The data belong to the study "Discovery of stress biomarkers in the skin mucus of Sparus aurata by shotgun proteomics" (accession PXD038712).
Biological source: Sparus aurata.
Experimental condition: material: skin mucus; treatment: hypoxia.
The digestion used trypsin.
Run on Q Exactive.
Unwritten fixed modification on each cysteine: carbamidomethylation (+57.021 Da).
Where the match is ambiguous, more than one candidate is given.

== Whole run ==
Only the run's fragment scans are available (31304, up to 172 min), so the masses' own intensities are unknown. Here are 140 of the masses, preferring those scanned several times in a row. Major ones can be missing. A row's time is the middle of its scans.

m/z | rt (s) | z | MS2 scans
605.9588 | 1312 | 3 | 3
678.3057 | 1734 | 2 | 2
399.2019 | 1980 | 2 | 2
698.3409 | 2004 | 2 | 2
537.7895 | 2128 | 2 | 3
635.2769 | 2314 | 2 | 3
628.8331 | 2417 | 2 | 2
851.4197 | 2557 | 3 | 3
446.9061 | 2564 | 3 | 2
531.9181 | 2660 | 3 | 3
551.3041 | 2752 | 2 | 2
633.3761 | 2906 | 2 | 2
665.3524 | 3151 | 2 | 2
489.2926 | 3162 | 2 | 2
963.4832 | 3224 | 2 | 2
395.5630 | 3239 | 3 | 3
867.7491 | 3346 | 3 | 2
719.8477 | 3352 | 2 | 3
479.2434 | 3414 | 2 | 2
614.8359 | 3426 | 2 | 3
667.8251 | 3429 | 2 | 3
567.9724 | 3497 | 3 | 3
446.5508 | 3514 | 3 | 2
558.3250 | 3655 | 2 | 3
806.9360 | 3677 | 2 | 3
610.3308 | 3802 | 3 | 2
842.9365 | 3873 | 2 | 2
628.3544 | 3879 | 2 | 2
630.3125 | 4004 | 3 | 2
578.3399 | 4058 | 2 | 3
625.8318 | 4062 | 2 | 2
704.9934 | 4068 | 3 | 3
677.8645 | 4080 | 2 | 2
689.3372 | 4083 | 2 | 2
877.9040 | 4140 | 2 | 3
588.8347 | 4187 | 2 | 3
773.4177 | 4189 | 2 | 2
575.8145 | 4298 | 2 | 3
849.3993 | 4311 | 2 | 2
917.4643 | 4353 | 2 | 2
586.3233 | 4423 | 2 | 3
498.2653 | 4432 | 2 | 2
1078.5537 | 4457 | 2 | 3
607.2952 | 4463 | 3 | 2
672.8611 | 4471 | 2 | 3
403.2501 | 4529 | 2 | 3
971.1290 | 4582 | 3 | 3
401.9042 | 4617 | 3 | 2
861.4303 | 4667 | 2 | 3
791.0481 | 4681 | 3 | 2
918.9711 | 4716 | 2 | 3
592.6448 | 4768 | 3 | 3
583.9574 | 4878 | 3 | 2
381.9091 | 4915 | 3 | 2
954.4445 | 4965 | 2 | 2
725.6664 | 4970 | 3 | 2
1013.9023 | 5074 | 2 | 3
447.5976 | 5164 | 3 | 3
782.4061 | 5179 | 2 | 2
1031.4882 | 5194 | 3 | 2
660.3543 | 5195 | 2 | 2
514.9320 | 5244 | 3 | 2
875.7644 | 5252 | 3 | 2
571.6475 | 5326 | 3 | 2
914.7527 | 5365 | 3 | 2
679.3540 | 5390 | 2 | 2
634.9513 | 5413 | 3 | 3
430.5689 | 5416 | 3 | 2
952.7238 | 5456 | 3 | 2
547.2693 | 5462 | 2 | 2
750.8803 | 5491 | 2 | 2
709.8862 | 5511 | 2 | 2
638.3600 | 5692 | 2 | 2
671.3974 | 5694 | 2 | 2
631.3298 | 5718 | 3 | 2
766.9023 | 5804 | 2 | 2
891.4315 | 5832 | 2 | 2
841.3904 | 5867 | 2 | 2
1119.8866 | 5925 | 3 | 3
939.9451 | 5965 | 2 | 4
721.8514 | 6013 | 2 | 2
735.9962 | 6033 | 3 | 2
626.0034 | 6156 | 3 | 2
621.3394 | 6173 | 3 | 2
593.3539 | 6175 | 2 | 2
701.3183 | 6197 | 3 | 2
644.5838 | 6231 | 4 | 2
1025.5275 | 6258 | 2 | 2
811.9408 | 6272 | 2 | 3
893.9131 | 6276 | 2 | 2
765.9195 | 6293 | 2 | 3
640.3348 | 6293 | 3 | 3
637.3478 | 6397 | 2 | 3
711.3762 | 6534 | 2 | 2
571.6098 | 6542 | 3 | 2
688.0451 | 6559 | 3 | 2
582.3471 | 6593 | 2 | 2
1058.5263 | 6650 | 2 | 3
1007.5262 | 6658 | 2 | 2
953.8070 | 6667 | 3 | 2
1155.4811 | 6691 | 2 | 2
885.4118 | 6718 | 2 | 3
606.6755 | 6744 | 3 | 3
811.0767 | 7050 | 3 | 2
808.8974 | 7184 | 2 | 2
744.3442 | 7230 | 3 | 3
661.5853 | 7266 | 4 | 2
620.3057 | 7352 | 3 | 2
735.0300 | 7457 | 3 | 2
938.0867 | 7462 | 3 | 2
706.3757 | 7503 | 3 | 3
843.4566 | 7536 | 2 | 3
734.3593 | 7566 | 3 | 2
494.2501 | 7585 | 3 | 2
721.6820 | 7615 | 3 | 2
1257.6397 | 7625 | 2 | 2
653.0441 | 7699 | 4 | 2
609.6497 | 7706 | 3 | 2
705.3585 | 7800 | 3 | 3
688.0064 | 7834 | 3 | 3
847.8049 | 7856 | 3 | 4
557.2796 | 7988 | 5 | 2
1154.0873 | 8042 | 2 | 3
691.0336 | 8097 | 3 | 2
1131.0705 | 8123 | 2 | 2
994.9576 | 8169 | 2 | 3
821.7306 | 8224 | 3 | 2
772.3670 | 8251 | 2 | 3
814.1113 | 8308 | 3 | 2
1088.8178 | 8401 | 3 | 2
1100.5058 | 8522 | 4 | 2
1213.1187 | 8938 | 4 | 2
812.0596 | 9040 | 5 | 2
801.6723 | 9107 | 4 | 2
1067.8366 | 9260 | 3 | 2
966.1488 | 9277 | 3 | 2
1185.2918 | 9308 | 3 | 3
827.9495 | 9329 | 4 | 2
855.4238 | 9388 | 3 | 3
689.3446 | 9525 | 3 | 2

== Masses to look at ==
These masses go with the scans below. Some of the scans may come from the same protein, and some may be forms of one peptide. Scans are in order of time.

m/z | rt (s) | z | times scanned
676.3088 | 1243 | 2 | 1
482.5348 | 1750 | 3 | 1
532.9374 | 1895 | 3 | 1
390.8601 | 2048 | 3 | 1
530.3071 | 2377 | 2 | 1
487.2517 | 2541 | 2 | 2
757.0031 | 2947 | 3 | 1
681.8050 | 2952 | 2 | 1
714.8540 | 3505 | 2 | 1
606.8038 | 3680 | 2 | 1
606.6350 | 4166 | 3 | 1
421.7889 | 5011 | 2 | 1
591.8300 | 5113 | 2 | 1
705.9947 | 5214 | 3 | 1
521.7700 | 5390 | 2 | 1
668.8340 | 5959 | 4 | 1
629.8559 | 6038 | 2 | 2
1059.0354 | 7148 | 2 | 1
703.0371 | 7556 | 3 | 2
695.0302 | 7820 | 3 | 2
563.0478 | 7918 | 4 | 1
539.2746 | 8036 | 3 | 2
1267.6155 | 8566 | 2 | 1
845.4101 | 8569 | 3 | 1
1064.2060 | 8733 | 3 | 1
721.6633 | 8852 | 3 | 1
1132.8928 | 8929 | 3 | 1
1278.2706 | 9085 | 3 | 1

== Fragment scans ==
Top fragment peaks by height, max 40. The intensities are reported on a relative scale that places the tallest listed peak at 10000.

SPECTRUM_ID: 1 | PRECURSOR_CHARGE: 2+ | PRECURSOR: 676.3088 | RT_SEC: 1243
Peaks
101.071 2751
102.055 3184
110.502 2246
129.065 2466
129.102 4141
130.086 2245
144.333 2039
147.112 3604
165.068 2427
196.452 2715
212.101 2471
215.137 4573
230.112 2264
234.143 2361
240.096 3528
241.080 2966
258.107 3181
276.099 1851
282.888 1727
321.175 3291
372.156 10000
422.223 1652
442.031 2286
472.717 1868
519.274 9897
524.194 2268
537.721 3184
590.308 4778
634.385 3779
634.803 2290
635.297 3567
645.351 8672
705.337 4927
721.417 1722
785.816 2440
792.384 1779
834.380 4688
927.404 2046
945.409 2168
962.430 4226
Proposed sequence: ELM[+15.9949]QEDAPTSSK
Chance of being right: 0.99
Lower-ranked matches: none found
Assignments:
101.071	Imm-Q
102.055	a1
129.102	y1-H2O
130.086	y1-NH3
147.112	y1
215.137	a2
230.112	int QE-CO
234.143	y2
240.096	int QE-H2O
258.107	int QE
276.099	int M[+15.9949]Q
321.175	y3
372.156	b3-H2O
422.223	y4
472.717	y9-H2O^2
519.274	y5
590.308	y6
705.337	y7
834.380	y8
945.409	y9-NH3
962.430	y9

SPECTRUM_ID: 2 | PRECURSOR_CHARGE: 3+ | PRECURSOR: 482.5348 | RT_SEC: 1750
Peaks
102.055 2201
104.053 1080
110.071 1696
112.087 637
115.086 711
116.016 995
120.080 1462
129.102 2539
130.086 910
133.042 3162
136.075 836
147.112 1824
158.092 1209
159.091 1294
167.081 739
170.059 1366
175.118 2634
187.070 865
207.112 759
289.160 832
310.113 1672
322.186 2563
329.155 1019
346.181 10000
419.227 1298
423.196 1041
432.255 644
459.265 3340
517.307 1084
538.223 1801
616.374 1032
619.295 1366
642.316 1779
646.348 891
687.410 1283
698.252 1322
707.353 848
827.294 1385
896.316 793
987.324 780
Proposed sequence: DGHLDCECIGGGR
Chance of being right: 0.99
Lower-ranked matches: none found
Assignments:
102.055	Imm-E
110.071	Imm-H
112.087	Imm-R-NH3
133.042	Imm-C(cam)
158.092	y1-NH3
175.118	y1
289.160	y3
310.113	b3
329.155	y4-NH3
346.181	y4
423.196	b4
459.265	y5
538.223	b5
619.295	y6
698.252	b6
827.294	b7
987.324	b8

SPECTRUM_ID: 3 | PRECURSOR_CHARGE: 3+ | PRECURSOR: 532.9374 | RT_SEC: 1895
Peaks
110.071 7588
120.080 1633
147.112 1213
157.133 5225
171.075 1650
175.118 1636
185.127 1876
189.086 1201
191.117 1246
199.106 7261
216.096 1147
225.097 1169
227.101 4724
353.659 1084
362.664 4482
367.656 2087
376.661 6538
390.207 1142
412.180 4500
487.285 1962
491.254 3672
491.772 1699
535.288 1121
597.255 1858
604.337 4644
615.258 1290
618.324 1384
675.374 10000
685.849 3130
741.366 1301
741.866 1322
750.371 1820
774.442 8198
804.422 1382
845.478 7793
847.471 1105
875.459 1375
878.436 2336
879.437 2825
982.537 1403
Proposed sequence: PETAESHAVALTTNR
Chance of being right: 0.99
Lower-ranked matches: none found
Assignments:
110.071	Imm-H
157.133	int AL-CO
175.118	y1
185.127	int AL
199.106	a2
216.096	int TN
225.097	int SH
227.101	b2
367.656	b7-H2O^2
376.661	b7^2
390.207	y3
412.180	b8^2
491.254	y4
491.772	y9^2
535.288	y10^2
604.337	y5
615.258	b6
675.374	y6
685.849	y13^2
741.366	y14-H2O^2
741.866	y14-H2O^2 iso1
750.371	y14^2
774.442	y7
845.478	y8
982.537	y9

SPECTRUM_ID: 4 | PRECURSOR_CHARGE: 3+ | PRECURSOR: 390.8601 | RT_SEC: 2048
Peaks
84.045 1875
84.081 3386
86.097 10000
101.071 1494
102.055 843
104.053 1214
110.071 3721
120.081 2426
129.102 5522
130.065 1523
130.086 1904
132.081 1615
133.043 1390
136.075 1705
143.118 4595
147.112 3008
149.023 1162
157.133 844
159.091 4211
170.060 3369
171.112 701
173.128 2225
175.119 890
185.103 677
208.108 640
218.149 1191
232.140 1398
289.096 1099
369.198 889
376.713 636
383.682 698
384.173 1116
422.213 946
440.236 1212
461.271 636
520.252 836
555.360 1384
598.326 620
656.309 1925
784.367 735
Proposed sequence: WSLQSEAHGR
Chance of being right: 0.99
Lower-ranked matches: none found
Assignments:
84.045	Imm-E-H2O
86.097	Imm-L/I
101.071	Imm-Q
102.055	Imm-E
110.071	Imm-H
159.091	Imm-W
175.119	y1
185.103	y3^2
232.140	y2
369.198	y3
383.682	y7-H2O^2
384.173	y7-NH3^2
440.236	y4
656.309	y6
784.367	y7

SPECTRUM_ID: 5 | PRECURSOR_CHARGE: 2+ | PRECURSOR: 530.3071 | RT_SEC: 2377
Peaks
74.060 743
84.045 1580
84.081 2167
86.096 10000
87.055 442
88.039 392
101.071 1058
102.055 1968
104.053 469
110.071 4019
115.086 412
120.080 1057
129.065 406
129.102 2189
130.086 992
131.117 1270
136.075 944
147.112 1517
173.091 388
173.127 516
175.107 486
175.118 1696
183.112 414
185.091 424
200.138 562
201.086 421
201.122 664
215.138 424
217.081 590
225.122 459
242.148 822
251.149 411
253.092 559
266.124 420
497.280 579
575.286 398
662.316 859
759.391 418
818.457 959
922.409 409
Proposed sequence: LQSEIQTLK
Chance of being right: 0.90
Lower-ranked matches: none found
Assignments:
74.060	Imm-T
84.045	Imm-E-H2O
84.081	Imm-K-NH3
86.096	Imm-L/I
101.071	Imm-Q
102.055	Imm-E
129.102	y1-H2O
130.086	y1-NH3
147.112	y1
225.122	b2-NH3
242.148	b2
818.457	y7

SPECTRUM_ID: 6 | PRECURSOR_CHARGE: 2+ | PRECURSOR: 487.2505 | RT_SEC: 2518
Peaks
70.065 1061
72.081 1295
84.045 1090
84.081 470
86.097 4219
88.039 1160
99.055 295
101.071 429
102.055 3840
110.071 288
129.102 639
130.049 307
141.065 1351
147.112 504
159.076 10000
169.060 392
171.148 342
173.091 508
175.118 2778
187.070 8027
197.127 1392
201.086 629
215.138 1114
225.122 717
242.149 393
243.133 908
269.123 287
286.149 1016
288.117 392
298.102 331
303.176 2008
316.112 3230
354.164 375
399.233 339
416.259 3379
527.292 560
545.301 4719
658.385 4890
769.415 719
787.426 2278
Proposed sequence: DAELEIQR
Chance of being right: 0.90
Lower-ranked matches: none found
Assignments:
84.045	Imm-E-H2O
86.097	Imm-L/I
88.039	a1
101.071	Imm-Q
102.055	Imm-E
159.076	a2
169.060	b2-H2O
173.091	int AE-CO
175.118	y1
187.070	b2
201.086	int AE
215.138	int EL-CO
225.122	int EL-H2O
242.149	int IQ
243.133	int EL
286.149	y2-NH3
288.117	a3
298.102	b3-H2O
303.176	y2
316.112	b3
399.233	y3-NH3
416.259	y3
527.292	y4-H2O
545.301	y4
658.385	y5
769.415	y6-H2O
787.426	y6

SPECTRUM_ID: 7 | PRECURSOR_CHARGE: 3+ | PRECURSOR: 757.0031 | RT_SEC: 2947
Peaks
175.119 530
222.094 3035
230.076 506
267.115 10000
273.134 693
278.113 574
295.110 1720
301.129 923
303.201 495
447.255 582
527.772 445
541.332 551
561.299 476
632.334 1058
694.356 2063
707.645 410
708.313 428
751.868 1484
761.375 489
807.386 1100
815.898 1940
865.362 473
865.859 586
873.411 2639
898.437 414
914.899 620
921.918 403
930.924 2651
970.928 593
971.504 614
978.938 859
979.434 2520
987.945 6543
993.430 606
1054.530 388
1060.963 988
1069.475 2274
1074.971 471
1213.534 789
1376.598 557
Proposed sequence: MYNDDQDSFVRHEANGSGVK
Chance of being right: 0.99
Lower-ranked matches: none found
Assignments:
230.076	int ND
267.115	a2
278.113	int YN
295.110	b2
303.201	y3
447.255	y5
527.772	y10^2
561.299	y6
632.334	y7
694.356	y13^2
751.868	y14^2
761.375	y8
807.386	y15-NH3^2
815.898	y15^2
873.411	y16^2
898.437	y9
921.918	y17-H2O^2
930.924	y17^2
978.938	y18-H2O^2
979.434	y18-NH3^2
987.945	y18^2
1054.530	y10
1060.963	y19-NH3^2
1069.475	y19^2

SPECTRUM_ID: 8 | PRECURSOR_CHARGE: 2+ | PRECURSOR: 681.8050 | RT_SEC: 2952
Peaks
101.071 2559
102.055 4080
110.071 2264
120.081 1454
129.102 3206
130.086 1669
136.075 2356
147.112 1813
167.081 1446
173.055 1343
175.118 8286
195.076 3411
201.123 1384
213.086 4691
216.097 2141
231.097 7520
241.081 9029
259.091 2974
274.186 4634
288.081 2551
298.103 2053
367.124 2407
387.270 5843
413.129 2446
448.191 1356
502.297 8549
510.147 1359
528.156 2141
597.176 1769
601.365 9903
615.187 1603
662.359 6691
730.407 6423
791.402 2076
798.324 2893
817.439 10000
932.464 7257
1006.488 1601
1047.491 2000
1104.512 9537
Proposed sequence: EEGDDSEVDIVR
Chance of being right: 0.99
Lower-ranked matches: none found
Assignments:
102.055	a1
173.055	int GD
175.118	y1
231.097	a2
241.081	b2-H2O
259.091	b2
274.186	y2
288.081	int GDD
298.103	b3-H2O
387.270	y3
413.129	b4-H2O
502.297	y4
528.156	b5-H2O
601.365	y5
615.187	b6-H2O
730.407	y6
817.439	y7
932.464	y8
1047.491	y9
1104.512	y10

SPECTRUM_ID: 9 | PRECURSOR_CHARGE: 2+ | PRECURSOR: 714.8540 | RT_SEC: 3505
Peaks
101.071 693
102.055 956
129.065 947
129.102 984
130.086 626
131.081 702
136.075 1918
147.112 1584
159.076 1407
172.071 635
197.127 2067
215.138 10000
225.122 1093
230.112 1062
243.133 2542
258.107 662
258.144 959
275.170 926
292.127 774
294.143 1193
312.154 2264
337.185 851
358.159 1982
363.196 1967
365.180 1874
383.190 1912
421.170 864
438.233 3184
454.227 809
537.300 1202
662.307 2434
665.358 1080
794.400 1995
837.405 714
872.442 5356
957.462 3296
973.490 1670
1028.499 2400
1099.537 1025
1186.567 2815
Proposed sequence: EISAAYEQVYQK
Chance of being right: 0.99
Lower-ranked matches: none found
Assignments:
101.071	Imm-Q
102.055	a1
129.102	y1-H2O
130.086	y1-NH3
131.081	int SA-CO
136.075	Imm-Y
147.112	y1
159.076	int SA
215.138	a2
225.122	b2-H2O
230.112	int SAA
243.133	b2
258.107	int EQ
258.144	y2-NH3
275.170	y2
292.127	int YQ
312.154	b3-H2O
383.190	b4-H2O
421.170	int YEQ
438.233	y3
454.227	b5-H2O
537.300	y4
665.358	y5
794.400	y6
957.462	y7
1028.499	y8
1099.537	y9
1186.567	y10
Probable second peptide in the scan: IEDVTPIPSDSTR (2+, m/z 715.36): b3 358.159, y3 363.196, y6 662.307, y8 872.442, y9 973.490

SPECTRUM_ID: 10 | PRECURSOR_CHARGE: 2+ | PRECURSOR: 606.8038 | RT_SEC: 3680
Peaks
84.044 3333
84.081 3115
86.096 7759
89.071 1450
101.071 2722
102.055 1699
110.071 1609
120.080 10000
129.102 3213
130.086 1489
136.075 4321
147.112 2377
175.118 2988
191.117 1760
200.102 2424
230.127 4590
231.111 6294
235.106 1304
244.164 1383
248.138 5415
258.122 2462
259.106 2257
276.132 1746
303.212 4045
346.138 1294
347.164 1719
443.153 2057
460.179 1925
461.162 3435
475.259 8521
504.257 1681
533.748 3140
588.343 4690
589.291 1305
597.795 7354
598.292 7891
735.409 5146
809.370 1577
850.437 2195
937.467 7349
Proposed sequence: QFSDFLGDRK
Chance of being right: 0.99
Lower-ranked matches: none found
Assignments:
84.044	Imm-Q-NH3
84.081	Imm-K-NH3
86.096	Imm-L/I
101.071	a1
120.080	Imm-F
129.102	y1-H2O
130.086	y1-NH3
147.112	y1
235.106	int FS
248.138	a2
258.122	b2-H2O
259.106	b2-NH3
276.132	b2
303.212	y2
346.138	b3-NH3
460.179	b4-H2O
461.162	b4-NH3
475.259	y4
533.748	b9^2
588.343	y5
597.795	prec-H2O^2
598.292	prec-NH3^2
735.409	y6
850.437	y7
937.467	y8

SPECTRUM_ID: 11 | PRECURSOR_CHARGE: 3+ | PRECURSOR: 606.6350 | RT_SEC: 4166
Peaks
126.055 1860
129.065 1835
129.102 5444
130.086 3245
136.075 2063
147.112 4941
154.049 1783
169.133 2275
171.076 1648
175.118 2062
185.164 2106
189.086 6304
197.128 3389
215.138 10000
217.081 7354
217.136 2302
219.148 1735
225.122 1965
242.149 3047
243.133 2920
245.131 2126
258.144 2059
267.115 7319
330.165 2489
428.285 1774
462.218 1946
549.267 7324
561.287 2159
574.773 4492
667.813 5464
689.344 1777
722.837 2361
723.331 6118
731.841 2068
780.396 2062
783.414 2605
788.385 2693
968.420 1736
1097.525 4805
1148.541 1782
Proposed sequence: EIIQWSGSHSNRFEK
Chance of being right: 0.90
Lower-ranked matches: none found
Assignments:
129.102	y1-H2O
130.086	y1-NH3
147.112	y1
215.138	a2
225.122	b2-H2O
242.149	int IQ
243.133	b2
258.144	y2-H2O
574.773	y10^2
667.813	y11^2
722.837	y12-H2O^2
723.331	y12-NH3^2
731.841	y12^2
780.396	y6
788.385	y13^2
1148.541	y10

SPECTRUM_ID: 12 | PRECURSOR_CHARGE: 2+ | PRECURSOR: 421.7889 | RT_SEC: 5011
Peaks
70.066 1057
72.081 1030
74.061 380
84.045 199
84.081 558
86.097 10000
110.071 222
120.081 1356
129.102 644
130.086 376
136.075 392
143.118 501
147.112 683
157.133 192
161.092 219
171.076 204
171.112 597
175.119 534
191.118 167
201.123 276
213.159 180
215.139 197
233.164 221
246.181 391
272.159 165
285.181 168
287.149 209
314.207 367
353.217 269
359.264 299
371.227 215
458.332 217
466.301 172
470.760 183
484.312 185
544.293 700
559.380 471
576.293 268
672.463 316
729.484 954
Proposed sequence: LGLTVLVK
Chance of being right: 0.99
Lower-ranked matches: none found
Assignments:
72.081	Imm-V
74.061	Imm-T
84.081	Imm-K-NH3
86.097	Imm-L/I
129.102	y1-H2O
130.086	y1-NH3
143.118	a2
147.112	y1
171.112	b2
201.123	int TV
213.159	int VL
215.139	int LT
246.181	y2
272.159	int GLT
314.207	int LTV
359.264	y3
371.227	int GLTV
458.332	y4
466.301	b5-H2O
484.312	b5
559.380	y5
672.463	y6
729.484	y7

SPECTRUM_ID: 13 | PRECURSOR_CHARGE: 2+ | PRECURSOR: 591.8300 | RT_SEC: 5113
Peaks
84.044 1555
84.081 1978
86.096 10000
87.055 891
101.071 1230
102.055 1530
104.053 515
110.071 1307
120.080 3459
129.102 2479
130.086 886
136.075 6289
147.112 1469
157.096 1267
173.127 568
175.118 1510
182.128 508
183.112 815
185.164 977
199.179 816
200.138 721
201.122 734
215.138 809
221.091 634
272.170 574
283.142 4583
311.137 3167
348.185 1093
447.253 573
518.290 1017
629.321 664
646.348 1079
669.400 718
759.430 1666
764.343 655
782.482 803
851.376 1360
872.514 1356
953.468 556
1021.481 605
Proposed sequence: YFIIQAVNSK
Chance of being right: 0.99
Lower-ranked matches: none found
Assignments:
84.044	Imm-Q-NH3
84.081	Imm-K-NH3
86.096	Imm-L/I
87.055	Imm-N
101.071	Imm-Q
120.080	Imm-F
129.102	y1-H2O
130.086	y1-NH3
136.075	Imm-Y
147.112	y1
283.142	a2
311.137	b2
348.185	y3
447.253	y4
518.290	y5
629.321	y6-NH3
646.348	y6
759.430	y7
872.514	y8

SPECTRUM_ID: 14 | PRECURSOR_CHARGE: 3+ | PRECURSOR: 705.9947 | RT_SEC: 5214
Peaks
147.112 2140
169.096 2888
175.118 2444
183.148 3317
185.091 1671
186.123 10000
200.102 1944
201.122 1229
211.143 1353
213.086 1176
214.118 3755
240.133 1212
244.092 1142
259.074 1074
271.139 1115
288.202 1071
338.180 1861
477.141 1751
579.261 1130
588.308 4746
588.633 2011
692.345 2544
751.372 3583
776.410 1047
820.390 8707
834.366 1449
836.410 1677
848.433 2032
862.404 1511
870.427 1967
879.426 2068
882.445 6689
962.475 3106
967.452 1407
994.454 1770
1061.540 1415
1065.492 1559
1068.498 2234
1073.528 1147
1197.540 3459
Proposed sequence: TKFDQMTAQADQYGNELR
Chance of being right: 0.90
Lower-ranked matches: none found
Assignments:
175.118	y1
271.139	int AQA
288.202	y2
588.308	y5
751.372	y6
862.404	y7-NH3
879.426	y7
994.454	y8
1065.492	y9

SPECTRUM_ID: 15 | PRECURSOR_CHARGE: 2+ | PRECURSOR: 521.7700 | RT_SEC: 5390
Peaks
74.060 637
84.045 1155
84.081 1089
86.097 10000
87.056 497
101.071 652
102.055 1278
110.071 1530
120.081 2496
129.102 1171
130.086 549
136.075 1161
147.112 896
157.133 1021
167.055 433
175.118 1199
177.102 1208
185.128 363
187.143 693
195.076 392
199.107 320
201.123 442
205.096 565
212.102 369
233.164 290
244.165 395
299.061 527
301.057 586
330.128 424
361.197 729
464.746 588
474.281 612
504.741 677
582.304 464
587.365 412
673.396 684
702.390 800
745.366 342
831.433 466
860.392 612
Proposed sequence: NPEDLIWR
Chance of being right: 0.99
Lower-ranked matches: none found
Assignments:
84.045	Imm-E-H2O
86.097	Imm-L/I
87.056	a1
102.055	Imm-E
175.118	y1
195.076	b2-NH3
212.102	b2
361.197	y2
464.746	y7^2
474.281	y3
587.365	y4
702.390	y5
831.433	y6

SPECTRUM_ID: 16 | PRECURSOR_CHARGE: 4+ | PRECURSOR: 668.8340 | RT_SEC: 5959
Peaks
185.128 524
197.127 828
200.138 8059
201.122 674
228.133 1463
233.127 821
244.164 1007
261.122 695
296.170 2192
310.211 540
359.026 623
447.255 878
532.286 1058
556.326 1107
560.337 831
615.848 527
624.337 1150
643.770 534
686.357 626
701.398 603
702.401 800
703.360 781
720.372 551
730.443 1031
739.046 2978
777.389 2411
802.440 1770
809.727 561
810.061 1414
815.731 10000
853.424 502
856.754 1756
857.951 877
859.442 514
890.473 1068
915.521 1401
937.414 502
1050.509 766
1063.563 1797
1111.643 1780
Proposed sequence: NIDDGTADRPYSHALVAGIDRYPR
Chance of being right: 0.90
Lower-ranked matches: none found
Assignments:
185.128	int AL
200.138	a2
228.133	b2
233.127	int PY-CO
261.122	int PY
296.170	y4^2
615.848	y11^2
624.337	y16^3
686.357	y18^3
739.046	y20^3
777.389	y21^3
815.731	y22^3
853.424	y23^3
857.951	y15^2
859.442	y7-NH3

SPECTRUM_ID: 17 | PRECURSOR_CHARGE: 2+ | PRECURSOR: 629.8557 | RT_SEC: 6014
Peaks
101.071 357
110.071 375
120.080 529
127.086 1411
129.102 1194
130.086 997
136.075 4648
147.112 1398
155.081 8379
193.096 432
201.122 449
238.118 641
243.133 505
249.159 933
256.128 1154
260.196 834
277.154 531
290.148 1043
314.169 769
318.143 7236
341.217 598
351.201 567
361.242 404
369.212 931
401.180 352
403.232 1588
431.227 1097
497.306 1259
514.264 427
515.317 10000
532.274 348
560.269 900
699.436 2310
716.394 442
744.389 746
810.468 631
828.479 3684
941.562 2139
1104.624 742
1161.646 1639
Proposed sequence: PGYLEALPGTLK
Chance of being right: 0.99
Lower-ranked matches: none found
Assignments:
127.086	a2
129.102	y1-H2O
130.086	y1-NH3
136.075	Imm-Y
147.112	y1
155.081	b2
238.118	int PGT-H2O
243.133	int LE
249.159	int YL-CO
256.128	int PGT
260.196	y2
277.154	int YL
290.148	a3
314.169	int LEA
318.143	b3
341.217	y7-H2O^2
361.242	y3
369.212	int LPGT
403.232	a4
431.227	b4
497.306	y5-H2O
515.317	y5
532.274	a5
560.269	b5
699.436	y7
716.394	a7
744.389	b7
810.468	y8-H2O
828.479	y8
941.562	y9
1104.624	y10
1161.646	y11

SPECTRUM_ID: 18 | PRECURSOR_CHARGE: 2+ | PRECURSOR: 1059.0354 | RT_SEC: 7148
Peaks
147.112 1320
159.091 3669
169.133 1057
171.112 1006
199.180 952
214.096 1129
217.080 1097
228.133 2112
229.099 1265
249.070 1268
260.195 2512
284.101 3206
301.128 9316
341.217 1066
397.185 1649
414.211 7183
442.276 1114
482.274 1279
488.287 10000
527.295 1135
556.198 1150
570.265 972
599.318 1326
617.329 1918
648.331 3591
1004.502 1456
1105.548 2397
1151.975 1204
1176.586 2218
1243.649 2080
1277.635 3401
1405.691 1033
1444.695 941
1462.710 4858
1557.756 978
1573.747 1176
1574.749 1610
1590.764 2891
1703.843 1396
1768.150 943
Proposed sequence: WNLLQGQTATSSNVEPMLK
Chance of being right: 0.99
Lower-ranked matches: none found
Assignments:
147.112	y1
159.091	Imm-W
228.133	int NL
229.099	int PM
260.195	y2
284.101	b2-NH3
301.128	b2
341.217	int NLL
397.185	b3-NH3
414.211	b3
488.287	y4
527.295	b4
599.318	y5-H2O
617.329	y5
1004.502	y9
1105.548	y10
1176.586	y11
1277.635	y12
1405.691	y13
1444.695	y14-H2O
1462.710	y14
1573.747	y15-NH3
1574.749	y15-NH3 iso1
1590.764	y15
1703.843	y16

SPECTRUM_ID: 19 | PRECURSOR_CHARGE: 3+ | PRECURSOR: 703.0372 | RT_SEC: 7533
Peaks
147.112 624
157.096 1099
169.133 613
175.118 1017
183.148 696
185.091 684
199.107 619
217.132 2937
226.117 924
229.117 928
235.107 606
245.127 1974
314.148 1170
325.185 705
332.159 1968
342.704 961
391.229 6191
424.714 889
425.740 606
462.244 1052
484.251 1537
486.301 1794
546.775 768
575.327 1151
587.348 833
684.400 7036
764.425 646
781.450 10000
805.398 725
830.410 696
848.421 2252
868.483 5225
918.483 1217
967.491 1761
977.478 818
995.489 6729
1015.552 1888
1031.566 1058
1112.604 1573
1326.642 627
Proposed sequence: PQVHLESGFPFSPPTPTLR
Chance of being right: 0.99
Lower-ranked matches: none found
Assignments:
157.096	int SP-CO
175.118	y1
185.091	int SP
199.107	int PT
217.132	int FP-CO
226.117	b2
235.107	int FS
245.127	int FP
314.148	int PFS-H2O
325.185	b3
332.159	int PFS
342.704	y6^2
391.229	y7^2
424.714	b8^2
425.740	y8-H2O^2
462.244	b4
486.301	y4
546.775	b10^2
575.327	b5
587.348	y5
684.400	y6
764.425	y7-NH3
781.450	y7
830.410	b8-H2O
848.421	b8
868.483	y8
967.491	a9
977.478	b9-H2O
995.489	b9
1015.552	y9
1112.604	y10
1326.642	b12

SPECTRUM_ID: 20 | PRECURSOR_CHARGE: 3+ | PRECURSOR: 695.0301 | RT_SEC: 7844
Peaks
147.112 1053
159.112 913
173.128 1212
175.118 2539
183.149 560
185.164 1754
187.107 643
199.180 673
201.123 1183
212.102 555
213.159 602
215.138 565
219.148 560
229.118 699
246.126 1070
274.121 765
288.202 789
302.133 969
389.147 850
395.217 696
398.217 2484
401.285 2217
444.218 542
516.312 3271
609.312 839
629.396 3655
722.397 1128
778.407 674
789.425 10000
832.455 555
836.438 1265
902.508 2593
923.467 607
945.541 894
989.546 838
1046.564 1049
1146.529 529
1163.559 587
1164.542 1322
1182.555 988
Proposed sequence: IFHPNINSNGSICLDILR
Chance of being right: 0.99
Lower-ranked matches: none found
Assignments:
173.128	int SI-CO
175.118	y1
201.123	int SI
212.102	int PN
229.118	int LD
246.126	int IC-CO
274.121	int IC
288.202	y2
389.147	int CLD
395.217	y6^2
398.217	b3
401.285	y3
516.312	y4
609.312	b5
629.396	y5
722.397	b6
789.425	y6
836.438	b7
902.508	y7
923.467	b8
989.546	y8
1046.564	y9
1163.559	b11-H2O
1164.542	b11-NH3

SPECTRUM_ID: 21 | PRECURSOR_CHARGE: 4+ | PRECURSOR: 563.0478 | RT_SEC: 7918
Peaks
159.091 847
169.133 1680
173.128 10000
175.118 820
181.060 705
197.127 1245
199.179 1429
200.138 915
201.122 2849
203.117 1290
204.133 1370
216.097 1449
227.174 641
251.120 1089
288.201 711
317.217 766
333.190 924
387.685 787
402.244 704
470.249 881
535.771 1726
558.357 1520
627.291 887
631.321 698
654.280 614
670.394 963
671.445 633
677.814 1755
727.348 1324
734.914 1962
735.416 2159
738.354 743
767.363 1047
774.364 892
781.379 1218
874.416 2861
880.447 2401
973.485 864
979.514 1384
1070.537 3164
Proposed sequence: SILLNSHTDVVPVFQEHWK
Chance of being right: 0.90
Lower-ranked matches: none found
Assignments:
159.091	Imm-W
169.133	int VP-CO
173.128	a2
197.127	int VP
199.179	int IL-CO
201.122	b2
227.174	int IL
333.190	y2
470.249	y3
535.771	y8^2
727.348	y5
738.354	int PVFQEH
874.416	y6
973.485	y7
1070.537	y8

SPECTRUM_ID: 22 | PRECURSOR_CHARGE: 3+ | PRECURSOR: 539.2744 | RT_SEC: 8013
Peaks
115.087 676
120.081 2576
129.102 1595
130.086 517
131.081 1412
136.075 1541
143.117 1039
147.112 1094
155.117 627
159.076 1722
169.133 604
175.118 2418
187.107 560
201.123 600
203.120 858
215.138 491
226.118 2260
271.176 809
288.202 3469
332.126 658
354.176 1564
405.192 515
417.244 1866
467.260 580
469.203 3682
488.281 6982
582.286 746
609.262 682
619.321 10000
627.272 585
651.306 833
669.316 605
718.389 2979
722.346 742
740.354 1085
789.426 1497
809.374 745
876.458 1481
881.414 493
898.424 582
Proposed sequence: PGAINSNSKDQSELR
Chance of being right: 0.50
Lower-ranked matches: none found
Assignments:
175.118	y1
226.118	b3
271.176	y2-NH3
288.202	y2
417.244	y3
582.286	y10^2

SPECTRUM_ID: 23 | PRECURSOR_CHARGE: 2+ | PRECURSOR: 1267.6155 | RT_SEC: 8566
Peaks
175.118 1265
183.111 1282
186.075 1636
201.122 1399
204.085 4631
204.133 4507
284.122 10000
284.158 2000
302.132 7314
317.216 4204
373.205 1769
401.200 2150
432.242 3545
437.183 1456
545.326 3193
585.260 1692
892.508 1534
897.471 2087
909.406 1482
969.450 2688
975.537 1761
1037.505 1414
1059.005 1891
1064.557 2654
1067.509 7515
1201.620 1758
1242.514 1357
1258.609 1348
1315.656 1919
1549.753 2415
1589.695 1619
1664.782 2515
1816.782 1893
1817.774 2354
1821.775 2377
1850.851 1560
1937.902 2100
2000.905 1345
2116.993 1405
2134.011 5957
Proposed sequence: ATEVPVSWDSFNHGDSFILDLGK
Chance of being right: 0.99
Lower-ranked matches: none found
Assignments:
204.133	y2
284.122	b3-H2O
284.158	int PVS
302.132	b3
317.216	y3
373.205	a4
401.200	b4
432.242	y4
545.326	y5
585.260	int PVSWD
892.508	y8
969.450	y17^2
1059.005	y19-NH3^2
1064.557	y10
1067.509	y19^2
1201.620	y11
1258.609	prec-H2O^2
1315.656	y12
1549.753	y14
1664.782	y15
1850.851	y16
1937.902	y17
2116.993	y19-NH3
2134.011	y19

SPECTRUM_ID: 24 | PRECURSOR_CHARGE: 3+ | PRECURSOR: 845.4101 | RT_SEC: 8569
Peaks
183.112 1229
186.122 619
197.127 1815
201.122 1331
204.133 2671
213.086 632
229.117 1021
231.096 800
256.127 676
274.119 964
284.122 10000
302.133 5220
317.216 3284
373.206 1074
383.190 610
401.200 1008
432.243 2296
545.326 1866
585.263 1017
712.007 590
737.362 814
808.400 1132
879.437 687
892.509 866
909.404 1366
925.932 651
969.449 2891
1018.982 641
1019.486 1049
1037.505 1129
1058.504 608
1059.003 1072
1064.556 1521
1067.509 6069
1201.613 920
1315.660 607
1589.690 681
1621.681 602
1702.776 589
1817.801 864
Same neutral mass as scan 23, in a different charge state and at about the same time. Shared peaks include that scan's y4, y5, y8, y10, y11, y12, y17^2 and y19^2.
Proposed sequence: ATEVPVSWDSFNHGDSFILDLGK
Chance of being right: 0.99
Lower-ranked matches: none found
Assignments:
186.122	y2-H2O
197.127	int VP
201.122	int EV-CO
204.133	y2
213.086	int TE-H2O
229.117	int EV
231.096	int TE
284.122	b3-H2O
302.133	b3
317.216	y3
373.206	a4
383.190	b4-H2O
401.200	b4
432.243	y4
545.326	y5
585.263	int PVSWD
892.509	y8
925.932	y16^2
969.449	y17^2
1018.982	y18^2
1019.486	y18^2 iso1
1058.504	y19-H2O^2
1059.003	y19-NH3^2
1064.556	y10
1067.509	y19^2
1201.613	y11
1315.660	y12
Probable second peptide in the scan: LCYVALDFEQEMGTAASSSSLEK (3+, m/z 846.06): b2 274.119, y7 737.362, y8 808.400, y9 879.437, y11 1037.505

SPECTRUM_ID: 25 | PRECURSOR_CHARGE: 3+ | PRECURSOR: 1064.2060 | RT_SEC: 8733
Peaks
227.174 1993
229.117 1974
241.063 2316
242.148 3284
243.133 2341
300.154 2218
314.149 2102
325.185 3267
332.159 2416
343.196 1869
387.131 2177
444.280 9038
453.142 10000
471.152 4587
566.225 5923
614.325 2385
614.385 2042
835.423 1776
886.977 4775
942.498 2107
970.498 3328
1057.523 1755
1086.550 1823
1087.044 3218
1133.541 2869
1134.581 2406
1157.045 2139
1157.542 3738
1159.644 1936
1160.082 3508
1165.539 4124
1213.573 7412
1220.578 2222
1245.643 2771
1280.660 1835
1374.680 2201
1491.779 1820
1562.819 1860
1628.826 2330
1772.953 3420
Proposed sequence: TVIEGMAAVFGGTQSLHTNSFDEALGLPTVK
Chance of being right: 0.90
Lower-ranked matches: none found
Assignments:
242.148	int AAV
300.154	int IEG
444.280	y4
614.385	y6
970.498	y18-NH3^2
1086.550	y21^2
1087.044	y21^2 iso1
1160.082	y22^2
1280.660	y25^2
1374.680	y27^2
1491.779	y14
1562.819	b16
1628.826	y15

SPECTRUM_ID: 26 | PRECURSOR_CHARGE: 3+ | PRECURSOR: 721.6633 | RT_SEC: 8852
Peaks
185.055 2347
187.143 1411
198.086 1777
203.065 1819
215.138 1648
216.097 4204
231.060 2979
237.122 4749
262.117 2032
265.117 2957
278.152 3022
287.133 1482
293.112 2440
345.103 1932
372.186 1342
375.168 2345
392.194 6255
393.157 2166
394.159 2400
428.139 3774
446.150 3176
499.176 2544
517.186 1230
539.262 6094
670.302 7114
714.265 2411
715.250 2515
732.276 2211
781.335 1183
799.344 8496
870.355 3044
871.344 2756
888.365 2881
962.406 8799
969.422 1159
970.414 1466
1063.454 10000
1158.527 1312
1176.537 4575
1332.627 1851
Proposed sequence: DDNTASGAVGVLTYEMFNMK
Chance of being right: 0.99
Lower-ranked matches: none found
Assignments:
187.143	int LT-CO
198.086	int NT-H2O
203.065	a2
215.138	int LT
216.097	int NT
231.060	b2
237.122	int TY-CO
262.117	int FN
265.117	int TY
278.152	y2
287.133	int NTA
293.112	int YE
345.103	b3
375.168	y3-NH3
392.194	y3
393.157	int MFN
394.159	int TYE
428.139	b4-H2O
446.150	b4
499.176	b5-H2O
517.186	b5
539.262	y4
670.302	y5
714.265	b8-H2O
715.250	b8-NH3
732.276	b8
781.335	y6-H2O
799.344	y6
870.355	b10-H2O
871.344	b10-NH3
888.365	b10
962.406	y7
969.422	b11-H2O
970.414	b11-NH3
1063.454	y8
1158.527	y9-H2O
1176.537	y9
1332.627	y11

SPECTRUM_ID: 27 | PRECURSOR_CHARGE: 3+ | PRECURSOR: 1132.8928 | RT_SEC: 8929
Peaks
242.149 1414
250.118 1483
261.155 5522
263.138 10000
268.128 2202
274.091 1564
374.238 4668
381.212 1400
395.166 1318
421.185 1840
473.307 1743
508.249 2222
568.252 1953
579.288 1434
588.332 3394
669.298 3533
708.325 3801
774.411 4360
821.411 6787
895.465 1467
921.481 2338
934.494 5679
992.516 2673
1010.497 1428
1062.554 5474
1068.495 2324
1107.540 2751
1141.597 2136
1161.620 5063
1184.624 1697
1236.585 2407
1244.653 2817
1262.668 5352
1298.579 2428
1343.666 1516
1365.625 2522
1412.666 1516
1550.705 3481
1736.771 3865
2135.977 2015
Proposed sequence: GAEHLAELLQVTPTSLGEGQEEDAFWDVLGGK
Chance of being right: 0.99
Lower-ranked matches: none found
Assignments:
242.149	int LQ
261.155	y3
374.238	y4
395.166	b4
473.307	y5
508.249	b5
579.288	b6
588.332	y6
708.325	b7
774.411	y7
821.411	b8
921.481	y8
934.494	b9
992.516	y9
1062.554	b10
1107.540	y10
1161.620	b11
1236.585	y11
1244.653	b12-H2O
1262.668	b12
1365.625	y12
1550.705	y14
1736.771	y16
Probable second peptide in the scan: GYGESTAPTDIEEYSQQQLCQDLITFMDR (3+, m/z 1132.50): y3 421.185, y4 568.252, y5 669.298, y7 895.465, y8 1010.497, y10 1298.579

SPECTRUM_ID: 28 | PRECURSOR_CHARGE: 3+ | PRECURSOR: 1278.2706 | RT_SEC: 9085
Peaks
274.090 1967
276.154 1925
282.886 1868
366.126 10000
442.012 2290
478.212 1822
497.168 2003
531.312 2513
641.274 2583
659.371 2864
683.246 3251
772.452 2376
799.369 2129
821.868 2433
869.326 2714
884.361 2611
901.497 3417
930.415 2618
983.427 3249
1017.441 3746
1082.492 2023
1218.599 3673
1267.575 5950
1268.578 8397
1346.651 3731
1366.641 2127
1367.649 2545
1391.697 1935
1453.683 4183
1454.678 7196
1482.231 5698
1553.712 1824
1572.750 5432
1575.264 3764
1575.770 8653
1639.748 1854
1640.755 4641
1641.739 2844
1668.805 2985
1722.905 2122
Proposed sequence: SYDMWWGTLGTVRPFSNFNPEQDAMEIQAALEK with an M+1 precursor
Chance of being right: 0.90
Lower-ranked matches: none found
Assignments:
276.154	y2
366.126	b3
497.168	b4
531.312	y5
659.371	y6
683.246	b5
772.452	y7
869.326	b6
901.497	y8
1082.492	y19-H2O^2
1218.599	y11
1346.651	y12
1482.231	y27^2
1553.712	b13
1572.750	y14
1575.264	y28^2
1575.770	y28^2 iso1

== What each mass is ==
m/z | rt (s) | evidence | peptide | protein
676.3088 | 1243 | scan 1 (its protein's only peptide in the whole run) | ELM[+15.9949]QEDAPTSSK | DIAPH1 (rests on one peptide)
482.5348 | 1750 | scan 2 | DGHLDCECIGGGR | PHPT1
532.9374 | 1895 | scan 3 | PETAESHAVALTTNR | Bryoporin-like (A0A671XID9)
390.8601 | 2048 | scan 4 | WSLQSEAHGR | FSCN1
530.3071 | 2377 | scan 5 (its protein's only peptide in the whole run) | LQSEIQTLK | RELCH (rests on one peptide)
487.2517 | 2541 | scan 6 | DAELEIQR | -
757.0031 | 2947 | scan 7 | MYNDDQDSFVRHEANGSGVK | Bryoporin-like (A0A671XID9)
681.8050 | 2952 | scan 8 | EEGDDSEVDIVR | PHPT1
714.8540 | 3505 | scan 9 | EISAAYEQVYQK | anxa14
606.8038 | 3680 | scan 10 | QFSDFLGDRK | GSTM3
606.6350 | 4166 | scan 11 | EIIQWSGSHSNRFEK | GSN
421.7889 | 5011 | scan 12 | LGLTVLVK | anxa14
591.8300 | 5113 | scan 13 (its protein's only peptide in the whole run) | YFIIQAVNSK | POGLUT3 (rests on one peptide)
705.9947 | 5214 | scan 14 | TKFDQMTAQADQYGNELR | Intermediate filament protein ON3-like (A0A671YCQ4)
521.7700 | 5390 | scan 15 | NPEDLIWR | MMUT
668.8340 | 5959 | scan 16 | NIDDGTADRPYSHALVAGIDRYPR | RPL27
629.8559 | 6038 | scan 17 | PGYLEALPGTLK | GSTM3
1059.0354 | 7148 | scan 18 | WNLLQGQTATSSNVEPMLK | Intermediate filament protein ON3-like (A0A671YCQ4)
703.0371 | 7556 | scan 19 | PQVHLESGFPFSPPTPTLR | Bryoporin-like (A0A671XID9)
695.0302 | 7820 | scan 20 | IFHPNINSNGSICLDILR | UBE2D1
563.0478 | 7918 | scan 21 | SILLNSHTDVVPVFQEHWK | ACY1
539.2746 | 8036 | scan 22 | PGAINSNSKDQSELR (only a guess) | -
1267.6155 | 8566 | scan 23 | ATEVPVSWDSFNHGDSFILDLGK | GSN
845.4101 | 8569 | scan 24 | ATEVPVSWDSFNHGDSFILDLGK | GSN
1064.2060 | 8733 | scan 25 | TVIEGMAAVFGGTQSLHTNSFDEALGLPTVK | MMUT
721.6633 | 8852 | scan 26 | DDNTASGAVGVLTYEMFNMK | Bryoporin-like (A0A671XID9)
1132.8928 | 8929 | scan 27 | GAEHLAELLQVTPTSLGEGQEEDAFWDVLGGK | GSN
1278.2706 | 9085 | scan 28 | SYDMWWGTLGTVRPFSNFNPEQDAMEIQAALEK with an M+1 precursor | anxa14

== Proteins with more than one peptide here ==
- Scans 2 and 8: 2 peptides of 14 kDa phosphohistidine phosphatase (PHPT1, A0A671YVG0). These scans cover residues 36-47 and 69-81 of its 128 residues.
- Scans 3, 7, 19 and 26: 4 peptides of Bryoporin-like (LOC115571286, A0A671XID9). These scans cover residues 2-16, 34-52, 64-83 and 127-146 of its 174 residues.
- Scans 9, 12 and 28: 3 peptides of Annexin (anxa14, A0A671VSA4). These scans cover residues 8-40, 132-143 and 236-243 of its 315 residues.
- Scans 10 and 17: 2 peptides of glutathione transferase (GSTM3, A0A671TME4). These scans cover residues 124-145 of its 219 residues.
- Scans 11, 23, 24 and 27: 3 peptides of Gelsolin (GSN, A0A671U3D8). These scans cover residues 201-238 and 622-653 of its 784 residues.
- Scans 14 and 18: 2 peptides of Intermediate filament protein ON3-like (LOC115585627, A0A671YCQ4). These scans cover residues 103-121 and 264-281 of its 424 residues.
- Scans 15 and 25: 2 peptides of Methylmalonyl-CoA mutase, mitochondrial (MMUT, A0A671UGK9). These scans cover residues 59-66 and 374-404 of its 754 residues.